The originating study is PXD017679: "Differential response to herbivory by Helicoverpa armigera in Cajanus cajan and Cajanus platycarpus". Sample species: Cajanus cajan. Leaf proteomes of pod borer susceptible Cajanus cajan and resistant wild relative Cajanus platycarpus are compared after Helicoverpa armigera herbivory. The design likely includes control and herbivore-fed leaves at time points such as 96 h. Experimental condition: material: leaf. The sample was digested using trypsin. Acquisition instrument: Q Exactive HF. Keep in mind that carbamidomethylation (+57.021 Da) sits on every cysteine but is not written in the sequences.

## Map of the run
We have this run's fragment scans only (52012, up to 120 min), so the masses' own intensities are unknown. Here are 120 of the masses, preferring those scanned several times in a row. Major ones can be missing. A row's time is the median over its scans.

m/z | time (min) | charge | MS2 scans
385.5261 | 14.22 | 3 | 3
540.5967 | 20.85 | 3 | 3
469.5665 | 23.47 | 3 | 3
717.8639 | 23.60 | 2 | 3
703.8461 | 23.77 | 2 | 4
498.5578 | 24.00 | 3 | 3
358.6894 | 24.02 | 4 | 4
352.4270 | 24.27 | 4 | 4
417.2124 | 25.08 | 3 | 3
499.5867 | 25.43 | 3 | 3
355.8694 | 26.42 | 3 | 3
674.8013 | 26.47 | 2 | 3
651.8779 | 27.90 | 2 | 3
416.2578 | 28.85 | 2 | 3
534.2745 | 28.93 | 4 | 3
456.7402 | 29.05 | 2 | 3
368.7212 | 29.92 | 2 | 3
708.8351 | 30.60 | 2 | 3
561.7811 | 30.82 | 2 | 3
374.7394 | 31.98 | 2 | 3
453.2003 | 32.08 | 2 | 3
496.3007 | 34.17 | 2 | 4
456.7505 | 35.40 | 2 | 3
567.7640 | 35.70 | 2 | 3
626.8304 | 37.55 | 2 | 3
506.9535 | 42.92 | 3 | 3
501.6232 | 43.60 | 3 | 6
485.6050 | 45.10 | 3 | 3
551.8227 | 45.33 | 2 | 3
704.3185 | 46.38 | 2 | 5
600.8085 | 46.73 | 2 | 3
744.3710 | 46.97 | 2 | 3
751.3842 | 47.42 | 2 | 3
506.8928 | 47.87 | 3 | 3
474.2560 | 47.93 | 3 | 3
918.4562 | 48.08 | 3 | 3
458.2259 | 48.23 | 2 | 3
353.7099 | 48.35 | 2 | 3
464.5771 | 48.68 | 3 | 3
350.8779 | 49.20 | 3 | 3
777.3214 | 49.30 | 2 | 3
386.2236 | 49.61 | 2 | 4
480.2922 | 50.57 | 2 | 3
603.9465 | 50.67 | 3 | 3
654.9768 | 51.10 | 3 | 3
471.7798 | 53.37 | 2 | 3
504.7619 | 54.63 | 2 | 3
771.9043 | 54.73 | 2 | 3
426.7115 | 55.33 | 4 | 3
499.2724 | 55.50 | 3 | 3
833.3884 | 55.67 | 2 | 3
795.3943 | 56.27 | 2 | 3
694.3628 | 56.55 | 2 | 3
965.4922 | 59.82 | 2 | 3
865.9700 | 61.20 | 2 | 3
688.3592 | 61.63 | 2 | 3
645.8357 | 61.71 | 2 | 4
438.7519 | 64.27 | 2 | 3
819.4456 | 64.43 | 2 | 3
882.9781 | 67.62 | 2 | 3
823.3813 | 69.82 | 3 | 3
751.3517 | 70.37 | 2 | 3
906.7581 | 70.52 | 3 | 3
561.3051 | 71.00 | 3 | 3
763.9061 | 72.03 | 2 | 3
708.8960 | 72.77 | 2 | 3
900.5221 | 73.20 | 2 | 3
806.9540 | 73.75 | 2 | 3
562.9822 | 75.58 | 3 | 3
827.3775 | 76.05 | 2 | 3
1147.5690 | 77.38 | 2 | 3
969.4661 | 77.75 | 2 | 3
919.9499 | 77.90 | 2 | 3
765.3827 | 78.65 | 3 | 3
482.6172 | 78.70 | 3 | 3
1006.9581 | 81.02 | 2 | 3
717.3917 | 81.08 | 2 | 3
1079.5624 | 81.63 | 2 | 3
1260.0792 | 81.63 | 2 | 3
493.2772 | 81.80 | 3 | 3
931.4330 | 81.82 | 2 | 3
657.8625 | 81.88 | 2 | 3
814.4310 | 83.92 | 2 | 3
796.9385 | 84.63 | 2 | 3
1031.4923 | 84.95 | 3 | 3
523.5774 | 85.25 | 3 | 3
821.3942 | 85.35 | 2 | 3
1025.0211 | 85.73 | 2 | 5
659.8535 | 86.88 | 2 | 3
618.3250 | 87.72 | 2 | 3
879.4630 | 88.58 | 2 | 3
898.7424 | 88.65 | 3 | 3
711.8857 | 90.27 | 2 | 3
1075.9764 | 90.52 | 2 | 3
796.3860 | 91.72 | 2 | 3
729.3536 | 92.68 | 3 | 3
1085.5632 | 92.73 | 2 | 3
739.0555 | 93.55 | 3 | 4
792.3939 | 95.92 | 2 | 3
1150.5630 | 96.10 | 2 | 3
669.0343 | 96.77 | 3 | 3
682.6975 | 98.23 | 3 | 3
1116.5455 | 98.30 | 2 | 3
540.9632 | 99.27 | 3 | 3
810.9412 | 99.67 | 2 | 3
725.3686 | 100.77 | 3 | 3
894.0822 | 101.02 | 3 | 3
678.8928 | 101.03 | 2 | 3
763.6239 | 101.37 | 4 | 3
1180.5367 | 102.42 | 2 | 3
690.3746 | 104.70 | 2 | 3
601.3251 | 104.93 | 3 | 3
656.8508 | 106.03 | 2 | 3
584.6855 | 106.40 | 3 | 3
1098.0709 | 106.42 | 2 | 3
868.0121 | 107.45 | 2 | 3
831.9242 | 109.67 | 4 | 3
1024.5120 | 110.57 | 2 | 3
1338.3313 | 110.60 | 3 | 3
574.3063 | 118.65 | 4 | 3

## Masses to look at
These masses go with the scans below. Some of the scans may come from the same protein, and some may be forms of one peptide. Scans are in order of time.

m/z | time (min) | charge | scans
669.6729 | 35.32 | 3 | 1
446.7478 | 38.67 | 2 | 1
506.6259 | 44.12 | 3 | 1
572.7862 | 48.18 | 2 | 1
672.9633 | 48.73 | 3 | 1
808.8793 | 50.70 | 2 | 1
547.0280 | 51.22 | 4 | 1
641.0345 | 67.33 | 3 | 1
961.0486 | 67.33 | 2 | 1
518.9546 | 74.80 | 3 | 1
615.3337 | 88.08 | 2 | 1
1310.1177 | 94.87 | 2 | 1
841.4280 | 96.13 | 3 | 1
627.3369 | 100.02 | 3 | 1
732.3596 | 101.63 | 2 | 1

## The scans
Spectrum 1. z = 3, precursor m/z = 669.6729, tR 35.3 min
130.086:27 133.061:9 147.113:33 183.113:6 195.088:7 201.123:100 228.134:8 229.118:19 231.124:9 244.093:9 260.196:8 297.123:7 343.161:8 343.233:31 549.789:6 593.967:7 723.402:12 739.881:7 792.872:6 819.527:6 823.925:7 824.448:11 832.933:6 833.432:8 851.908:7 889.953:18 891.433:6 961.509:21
Candidates, best first:
- DLNSVDKHHHTTGTGFIK - 0.99
Protein: Uncharacterized protein (KK1_015619, A0A151SZF2)
Fragment matches:
147.113: y1+
260.196: y2+
723.402: y7+
824.448: y8+
961.509: y9+
549.789: y10++
739.881: y13++
832.933: y15++
889.953: y16++
229.118: b2+
343.161: b3+
130.086: y1-NH3+
823.925: y15-H2O++
891.433: b8-H2O+
201.123: a2+
228.134: internal LN
833.432: y15++ iso1

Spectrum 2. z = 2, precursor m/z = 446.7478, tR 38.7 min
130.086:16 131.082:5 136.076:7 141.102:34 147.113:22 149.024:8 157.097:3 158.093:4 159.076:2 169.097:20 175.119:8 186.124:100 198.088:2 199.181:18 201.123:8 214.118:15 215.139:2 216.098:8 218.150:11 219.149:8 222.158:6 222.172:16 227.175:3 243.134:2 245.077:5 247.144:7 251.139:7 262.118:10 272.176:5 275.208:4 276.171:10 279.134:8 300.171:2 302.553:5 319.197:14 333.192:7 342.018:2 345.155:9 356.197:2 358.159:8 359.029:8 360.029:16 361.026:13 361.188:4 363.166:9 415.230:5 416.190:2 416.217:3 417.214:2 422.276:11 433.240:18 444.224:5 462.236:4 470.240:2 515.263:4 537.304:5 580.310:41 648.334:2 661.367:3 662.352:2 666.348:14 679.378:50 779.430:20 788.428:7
Candidates, best first:
- NVVFNTAK - 0.99
Protein: Beta-galactosidase (KK1_016385, A0A151T495)
Fragment matches:
147.113: y1+
218.150: y2+
319.197: y3+
433.240: y4+
580.310: y5+
679.378: y6+
214.118: b2+
130.086: y1-NH3+
201.123: y2-NH3+
415.230: y4-H2O+
416.217: y4-NH3+
661.367: y6-H2O+
662.352: y6-NH3+
186.124: a2+
198.088: internal NT-H2O
216.098: internal NT
219.149: internal VF-CO
247.144: internal VF
262.118: internal FN
345.155: internal FNT-H2O
361.188: internal VFN
363.166: internal FNT
462.236: internal VFNT

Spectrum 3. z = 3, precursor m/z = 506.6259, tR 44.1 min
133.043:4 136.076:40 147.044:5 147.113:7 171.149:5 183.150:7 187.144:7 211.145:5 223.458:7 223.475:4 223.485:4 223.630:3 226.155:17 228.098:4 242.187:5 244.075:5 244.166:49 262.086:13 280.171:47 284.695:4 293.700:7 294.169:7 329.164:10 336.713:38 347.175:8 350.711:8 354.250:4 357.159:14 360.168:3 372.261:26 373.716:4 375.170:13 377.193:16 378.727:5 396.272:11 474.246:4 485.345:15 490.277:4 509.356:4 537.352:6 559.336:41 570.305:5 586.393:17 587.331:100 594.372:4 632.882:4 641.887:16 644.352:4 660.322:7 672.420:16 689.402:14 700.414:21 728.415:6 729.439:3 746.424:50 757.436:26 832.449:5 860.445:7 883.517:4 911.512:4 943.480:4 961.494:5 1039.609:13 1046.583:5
Candidates, best first: unidentified

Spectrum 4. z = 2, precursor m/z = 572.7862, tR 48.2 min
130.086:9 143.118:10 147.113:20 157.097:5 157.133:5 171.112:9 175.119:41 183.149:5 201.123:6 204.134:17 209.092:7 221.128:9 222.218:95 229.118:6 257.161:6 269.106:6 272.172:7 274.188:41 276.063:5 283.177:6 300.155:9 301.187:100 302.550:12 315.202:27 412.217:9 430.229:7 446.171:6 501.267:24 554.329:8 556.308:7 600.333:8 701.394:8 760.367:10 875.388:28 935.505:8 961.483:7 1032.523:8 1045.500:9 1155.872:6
Candidates, best first:
- VGLDCVAEPGK - 0.99
Protein: CYTH domain-containing protein (KK1_003600, A0A151SR89)
Fragment matches:
147.113: y1+
204.134: y2+
301.187: y3+
430.229: y4+
501.267: y5+
600.333: y6+
760.367: y7+
875.388: y8+
1045.500: y10+
157.097: b2+
130.086: y1-NH3+
283.177: y3-H2O+
412.217: y4-H2O+
143.118: internal GL-CO
171.112: internal GL
201.123: internal LD-CO
229.118: internal LD
276.063: internal DC
300.155: internal VAE
446.171: internal GLDC

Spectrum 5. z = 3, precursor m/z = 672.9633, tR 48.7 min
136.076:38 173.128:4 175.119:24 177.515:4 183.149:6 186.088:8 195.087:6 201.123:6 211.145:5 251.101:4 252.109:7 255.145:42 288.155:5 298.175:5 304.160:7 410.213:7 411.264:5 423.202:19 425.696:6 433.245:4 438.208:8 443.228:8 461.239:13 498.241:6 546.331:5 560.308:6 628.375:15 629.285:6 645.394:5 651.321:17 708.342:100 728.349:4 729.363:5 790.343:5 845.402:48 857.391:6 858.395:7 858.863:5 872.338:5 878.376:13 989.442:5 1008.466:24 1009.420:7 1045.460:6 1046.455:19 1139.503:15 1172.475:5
Candidates, best first:
- GGSVHNYYMYHGGTNFGR - 0.90
Protein: Beta-galactosidase (KK1_016385, A0A151T495)
Fragment matches:
175.119: y1+
651.321: y6+
708.342: y7+
845.402: y8+
423.202: y8++
1008.466: y9+
1139.503: y10+
790.343: y13++
858.863: y14++
438.208: b5+
878.376: b8+
1009.420: b9+
1172.475: b10+
410.213: a5+
195.087: internal HG
252.109: internal HN
136.076: Y immonium

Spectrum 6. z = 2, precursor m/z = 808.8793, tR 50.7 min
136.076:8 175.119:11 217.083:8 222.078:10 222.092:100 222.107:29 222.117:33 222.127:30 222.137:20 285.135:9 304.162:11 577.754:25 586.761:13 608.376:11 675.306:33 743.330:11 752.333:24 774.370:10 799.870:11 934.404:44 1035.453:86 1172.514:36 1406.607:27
Candidates, best first:
- LPSFHTCVGANEER - 0.99
Protein: monodehydroascorbate reductase (NADH) (KK1_044313, A0A151QWU7)
Fragment matches:
175.119: y1+
304.162: y2+
675.306: y6+
774.370: y7+
934.404: y8+
1035.453: y9+
1172.514: y10+
586.761: y10++
1406.607: y12+
752.333: y13++
577.754: y10-H2O++
743.330: y13-H2O++
799.870: precursor-H2O++
285.135: internal FH

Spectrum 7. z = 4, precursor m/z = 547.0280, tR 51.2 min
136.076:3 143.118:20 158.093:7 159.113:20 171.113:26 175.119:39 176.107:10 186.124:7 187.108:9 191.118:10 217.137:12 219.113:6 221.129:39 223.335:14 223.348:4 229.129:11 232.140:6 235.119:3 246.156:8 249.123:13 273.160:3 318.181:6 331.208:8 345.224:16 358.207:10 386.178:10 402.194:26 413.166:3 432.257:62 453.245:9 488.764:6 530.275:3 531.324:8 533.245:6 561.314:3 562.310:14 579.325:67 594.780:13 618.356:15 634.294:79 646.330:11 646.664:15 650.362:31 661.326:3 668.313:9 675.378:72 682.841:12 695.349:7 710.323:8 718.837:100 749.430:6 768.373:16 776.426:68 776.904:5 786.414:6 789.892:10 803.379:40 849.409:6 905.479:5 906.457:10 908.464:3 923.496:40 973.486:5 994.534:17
Candidates, best first:
- TFGGRDPHRPAEDVAFSVAR - 0.99
Protein: Beta-galactosidase (KK1_016385, A0A151T495)
Fragment matches:
175.119: y1+
246.156: y2+
345.224: y3+
432.257: y4+
579.325: y5+
650.362: y6+
749.430: y7+
646.330: y18+++
695.349: y19+++
249.123: b2+
634.294: b6+
661.326: b12++
718.837: b13++
768.373: b14++
158.093: y1-NH3+
229.129: y2-NH3+
561.314: y5-H2O+
710.323: b13-NH3++
221.129: a2+
143.118: internal VA-CO
159.113: internal SV-CO
171.113: internal VA
187.108: internal SV
191.118: internal AF-CO
219.113: internal AF
235.119: internal PH
318.181: internal VAF
386.178: internal GGRD
413.166: internal PAED
646.664: y18+++ iso1

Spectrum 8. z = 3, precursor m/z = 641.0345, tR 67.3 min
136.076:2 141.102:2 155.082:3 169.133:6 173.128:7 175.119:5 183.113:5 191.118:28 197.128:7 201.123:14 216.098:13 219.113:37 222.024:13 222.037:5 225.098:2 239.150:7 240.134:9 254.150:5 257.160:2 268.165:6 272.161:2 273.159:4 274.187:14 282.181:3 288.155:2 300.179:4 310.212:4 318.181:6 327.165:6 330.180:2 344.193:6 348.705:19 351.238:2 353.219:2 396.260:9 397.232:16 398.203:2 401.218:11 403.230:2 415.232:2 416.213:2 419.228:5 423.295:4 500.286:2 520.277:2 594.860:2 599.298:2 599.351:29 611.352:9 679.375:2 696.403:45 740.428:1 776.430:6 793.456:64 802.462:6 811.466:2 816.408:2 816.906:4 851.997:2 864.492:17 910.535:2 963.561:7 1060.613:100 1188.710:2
Candidates, best first:
- FAVTVSQKPVAPPPVEVR - 0.99
Protein: monodehydroascorbate reductase (NADH) (KK1_044313, A0A151QWU7)
Fragment matches:
175.119: y1+
274.187: y2+
403.230: y3+
599.351: y5+
300.179: y5++
696.403: y6+
348.705: y6++
793.456: y7+
397.232: y7++
864.492: y8+
963.561: y9+
1060.613: y10+
1188.710: y11+
594.860: y11++
802.462: y15++
851.997: y16++
219.113: b2+
318.181: b3+
419.228: b4+
257.160: y2-NH3+
679.375: y6-NH3+
776.430: y7-NH3+
401.218: b4-H2O+
500.286: b5-H2O+
191.118: a2+
169.133: internal PV-CO
173.128: internal VT-CO
183.113: internal VT-H2O
197.128: internal PV
201.123: internal VT
216.098: internal SQ
254.150: internal AVT-H2O
268.165: internal PVA
272.161: internal AVT
288.155: internal TVS
344.193: internal SQK
396.260: internal KPVA
416.213: internal TVSQ
520.277: internal PPPVE

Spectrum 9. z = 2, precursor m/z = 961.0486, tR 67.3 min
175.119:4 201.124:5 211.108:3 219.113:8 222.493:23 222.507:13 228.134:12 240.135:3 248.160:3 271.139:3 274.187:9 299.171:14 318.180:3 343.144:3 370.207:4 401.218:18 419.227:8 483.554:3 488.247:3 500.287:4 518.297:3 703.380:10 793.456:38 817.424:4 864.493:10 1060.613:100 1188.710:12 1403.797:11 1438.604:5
The same neutral mass as scan 8, in a different charge state and at about the same time. Recurring here: that scan's b3+, b4+, y1+, y2+, y7+, y8+, y10+ and y11+.
Candidates, best first:
- FAVTVSQKPVAPPPVEVR - 0.99
Protein: monodehydroascorbate reductase (NADH) (KK1_044313, A0A151QWU7)
Fragment matches:
175.119: y1+
274.187: y2+
793.456: y7+
864.493: y8+
1060.613: y10+
1188.710: y11+
1403.797: y13+
219.113: b2+
318.180: b3+
419.227: b4+
518.297: b5+
401.218: b4-H2O+
500.287: b5-H2O+
201.124: internal VT
Looks chimeric with: VQAAIMDCSQNPMNITK (2+, m/z 960.95): b2+ 228.134, y2+ 248.160, b3+ 299.171, b4+ 370.207, y6+ 703.380, y7+ 817.424, y12+ 1438.604

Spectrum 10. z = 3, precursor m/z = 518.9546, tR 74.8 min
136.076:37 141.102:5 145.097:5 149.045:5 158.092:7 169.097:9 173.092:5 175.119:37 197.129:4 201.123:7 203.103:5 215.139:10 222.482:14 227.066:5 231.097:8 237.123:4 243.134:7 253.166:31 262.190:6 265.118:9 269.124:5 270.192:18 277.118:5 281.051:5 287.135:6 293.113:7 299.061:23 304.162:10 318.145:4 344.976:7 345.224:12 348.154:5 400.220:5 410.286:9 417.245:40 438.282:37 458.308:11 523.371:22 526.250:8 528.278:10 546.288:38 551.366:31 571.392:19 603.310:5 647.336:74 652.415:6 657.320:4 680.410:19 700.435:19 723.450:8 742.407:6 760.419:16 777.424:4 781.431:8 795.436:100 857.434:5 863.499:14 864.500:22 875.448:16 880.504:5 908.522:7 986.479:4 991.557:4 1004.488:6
Candidates, best first:
- LRPAIEDLTELER - 0.99
Protein: monodehydroascorbate reductase (NADH) (KK1_044313, A0A151QWU7)
Fragment matches:
175.119: y1+
304.162: y2+
417.245: y3+
546.288: y4+
647.336: y5+
760.419: y6+
875.448: y7+
1004.488: y8+
270.192: b2+
438.282: b4+
551.366: b5+
680.410: b6+
795.436: b7+
908.522: b8+
158.092: y1-NH3+
287.135: y2-NH3+
400.220: y3-NH3+
528.278: y4-H2O+
742.407: y6-H2O+
857.434: y7-H2O+
986.479: y8-H2O+
253.166: b2-NH3+
777.424: b7-H2O+
991.557: b9-H2O+
410.286: a4+
523.371: a5+
652.415: a6+
141.102: internal PA-CO
169.097: internal PA
197.129: internal LT-H2O
203.103: internal TE-CO
215.139: internal LT
231.097: internal TE
243.134: internal IE
526.250: internal PAIED

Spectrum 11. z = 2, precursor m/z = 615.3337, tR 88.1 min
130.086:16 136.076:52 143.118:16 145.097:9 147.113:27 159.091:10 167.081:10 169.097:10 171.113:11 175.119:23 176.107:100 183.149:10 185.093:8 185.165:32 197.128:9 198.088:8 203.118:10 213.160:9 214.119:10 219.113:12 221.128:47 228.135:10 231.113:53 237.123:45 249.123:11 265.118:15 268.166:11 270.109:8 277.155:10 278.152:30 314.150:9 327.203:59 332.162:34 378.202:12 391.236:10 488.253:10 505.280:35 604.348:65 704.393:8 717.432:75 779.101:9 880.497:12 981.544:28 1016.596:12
Candidates, best first:
- FTTYIVNLMK - 0.99
Protein: Beta-galactosidase (KK1_016385, A0A151T495)
Fragment matches:
147.113: y1+
278.152: y2+
391.236: y3+
505.280: y4+
604.348: y5+
717.432: y6+
880.497: y7+
981.544: y8+
249.123: b2+
130.086: y1-NH3+
488.253: y4-NH3+
231.113: b2-H2O+
332.162: b3-H2O+
221.128: a2+
185.165: internal IV-CO
213.160: internal IV
214.119: internal VN
228.135: internal NL
237.123: internal TY-CO
265.118: internal TY
277.155: internal YI
327.203: internal IVN
378.202: internal TYI
136.076: Y immonium

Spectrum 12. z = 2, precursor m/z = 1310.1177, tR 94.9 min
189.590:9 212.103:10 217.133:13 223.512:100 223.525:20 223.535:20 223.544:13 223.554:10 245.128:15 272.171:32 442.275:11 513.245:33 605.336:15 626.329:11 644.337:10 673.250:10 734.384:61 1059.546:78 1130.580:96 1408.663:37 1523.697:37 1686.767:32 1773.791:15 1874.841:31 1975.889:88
Candidates, best first:
- TAGGPFITTSYDYDAPIDEYGLPR - 0.99
Protein: Beta-galactosidase (KK1_016385, A0A151T495)
Fragment matches:
272.171: y2+
442.275: y4+
605.336: y5+
734.384: y6+
1059.546: y9+
1130.580: y10+
1408.663: y12+
1523.697: y13+
1686.767: y14+
1773.791: y15+
1874.841: y16+
1975.889: y17+
644.337: b7+
212.103: b3-H2O+
513.245: b6-H2O+
626.329: b7-H2O+
217.133: internal PF-CO
245.128: internal PF

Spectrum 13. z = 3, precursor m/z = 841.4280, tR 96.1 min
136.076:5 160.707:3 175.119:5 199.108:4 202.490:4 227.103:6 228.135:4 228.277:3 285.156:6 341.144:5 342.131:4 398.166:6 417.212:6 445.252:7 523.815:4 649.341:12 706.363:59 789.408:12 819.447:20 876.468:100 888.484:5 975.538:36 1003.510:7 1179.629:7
Candidates, best first:
- VKEEFGVVDPENGFVGLGGFGNVR - 0.90
Protein: CYTH domain-containing protein (KK1_003600, A0A151SR89)
Fragment matches:
175.119: y1+
445.252: y4+
649.341: y6+
706.363: y7+
819.447: y8+
876.468: y9+
975.538: y10+
1179.629: y12+
789.408: b7+
888.484: b8+
1003.510: b9+
199.108: internal PE-CO
227.103: internal PE
228.135: internal GLG
285.156: internal GLGG
341.144: internal PEN
342.131: internal DPE
398.166: internal PENG

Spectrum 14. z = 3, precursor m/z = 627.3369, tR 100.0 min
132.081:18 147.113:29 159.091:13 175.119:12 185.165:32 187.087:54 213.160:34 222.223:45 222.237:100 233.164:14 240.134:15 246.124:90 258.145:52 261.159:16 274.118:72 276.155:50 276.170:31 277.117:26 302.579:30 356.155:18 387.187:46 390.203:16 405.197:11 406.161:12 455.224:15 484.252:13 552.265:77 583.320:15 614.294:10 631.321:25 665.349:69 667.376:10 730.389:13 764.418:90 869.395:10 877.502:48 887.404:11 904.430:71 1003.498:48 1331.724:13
Candidates, best first:
- SWFKPSGNVLVIFEEK - 0.99
Protein: Beta-galactosidase (KK1_016385, A0A151T495)
Fragment matches:
147.113: y1+
276.155: y2+
405.197: y3+
552.265: y4+
665.349: y5+
764.418: y6+
877.502: y7+
1331.724: y12+
274.118: b2+
904.430: b8+
1003.498: b9+
258.145: y2-H2O+
387.187: y3-H2O+
887.404: b8-NH3+
246.124: a2+
185.165: internal VL-CO
213.160: internal VL
233.164: internal IF-CO
261.159: internal IF
276.170: internal FK
277.117: internal FE
356.155: internal PSGN
390.203: internal IFE
406.161: internal FEE
455.224: internal PSGNV
159.091: W immonium

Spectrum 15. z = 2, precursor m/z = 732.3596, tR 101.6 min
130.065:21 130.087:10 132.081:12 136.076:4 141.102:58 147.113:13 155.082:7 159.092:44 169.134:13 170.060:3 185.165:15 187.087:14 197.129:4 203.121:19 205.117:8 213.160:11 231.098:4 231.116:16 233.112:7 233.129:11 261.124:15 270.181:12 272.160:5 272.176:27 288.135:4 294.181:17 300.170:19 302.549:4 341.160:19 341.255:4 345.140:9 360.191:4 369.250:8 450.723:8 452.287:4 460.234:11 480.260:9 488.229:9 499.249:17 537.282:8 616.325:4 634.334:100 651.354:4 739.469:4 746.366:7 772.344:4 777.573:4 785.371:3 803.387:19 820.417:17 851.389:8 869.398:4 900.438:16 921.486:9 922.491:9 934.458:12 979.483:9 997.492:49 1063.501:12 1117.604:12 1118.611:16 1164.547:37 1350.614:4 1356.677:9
Candidates, best first:
- IWTENWPGWFK - 0.99
Protein: Beta-galactosidase (KK1_016385, A0A151T495)
Fragment matches:
147.113: y1+
294.181: y2+
480.260: y3+
537.282: y4+
634.334: y5+
820.417: y6+
934.458: y7+
1063.501: y8+
1164.547: y9+
1350.614: y10+
300.170: b2+
130.087: y1-NH3+
803.387: y6-NH3+
272.176: a2+
341.160: internal WPG
345.140: internal TEN
488.229: internal PGWF
159.092: W immonium

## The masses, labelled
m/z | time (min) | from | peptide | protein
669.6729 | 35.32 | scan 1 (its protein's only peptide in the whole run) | DLNSVDKHHHTTGTGFIK | Uncharacterized protein (A0A151SZF2) (rests on one peptide)
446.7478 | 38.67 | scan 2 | NVVFNTAK | Beta-galactosidase (A0A151T495)
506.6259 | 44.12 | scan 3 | unassigned | -
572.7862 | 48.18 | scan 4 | VGLDCVAEPGK | CYTH domain-containing protein (A0A151SR89)
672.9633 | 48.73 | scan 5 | GGSVHNYYMYHGGTNFGR | Beta-galactosidase (A0A151T495)
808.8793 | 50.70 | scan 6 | LPSFHTCVGANEER | monodehydroascorbate reductase (NADH) (A0A151QWU7)
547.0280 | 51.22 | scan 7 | TFGGRDPHRPAEDVAFSVAR | Beta-galactosidase (A0A151T495)
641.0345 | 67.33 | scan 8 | FAVTVSQKPVAPPPVEVR | monodehydroascorbate reductase (NADH) (A0A151QWU7)
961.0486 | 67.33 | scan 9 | FAVTVSQKPVAPPPVEVR | monodehydroascorbate reductase (NADH) (A0A151QWU7)
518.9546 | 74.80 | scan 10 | LRPAIEDLTELER | monodehydroascorbate reductase (NADH) (A0A151QWU7)
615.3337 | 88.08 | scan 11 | FTTYIVNLMK | Beta-galactosidase (A0A151T495)
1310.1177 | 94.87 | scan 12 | TAGGPFITTSYDYDAPIDEYGLPR | Beta-galactosidase (A0A151T495)
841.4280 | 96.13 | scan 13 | VKEEFGVVDPENGFVGLGGFGNVR | CYTH domain-containing protein (A0A151SR89)
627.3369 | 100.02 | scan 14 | SWFKPSGNVLVIFEEK | Beta-galactosidase (A0A151T495)
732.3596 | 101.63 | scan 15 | IWTENWPGWFK | Beta-galactosidase (A0A151T495)

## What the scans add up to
- Scans 2, 5, 7, 11, 12, 14 and 15: 7 peptides of Beta-galactosidase (KK1_016385, A0A151T495). These scans cover residues 685-694, 780-810, 815-856, 940-947 and 1237-1252 of its 1379 residues.
- Scans 4 and 13: 2 peptides of CYTH domain-containing protein (KK1_003600, A0A151SR89). These scans cover residues 90-100 and 112-135 of its 202 residues.
- Scans 6, 8, 9 and 10: 3 peptides of monodehydroascorbate reductase (NADH) (KK1_044313, A0A151QWU7). These scans cover residues 62-75, 405-417 and 422-439 of its 478 residues.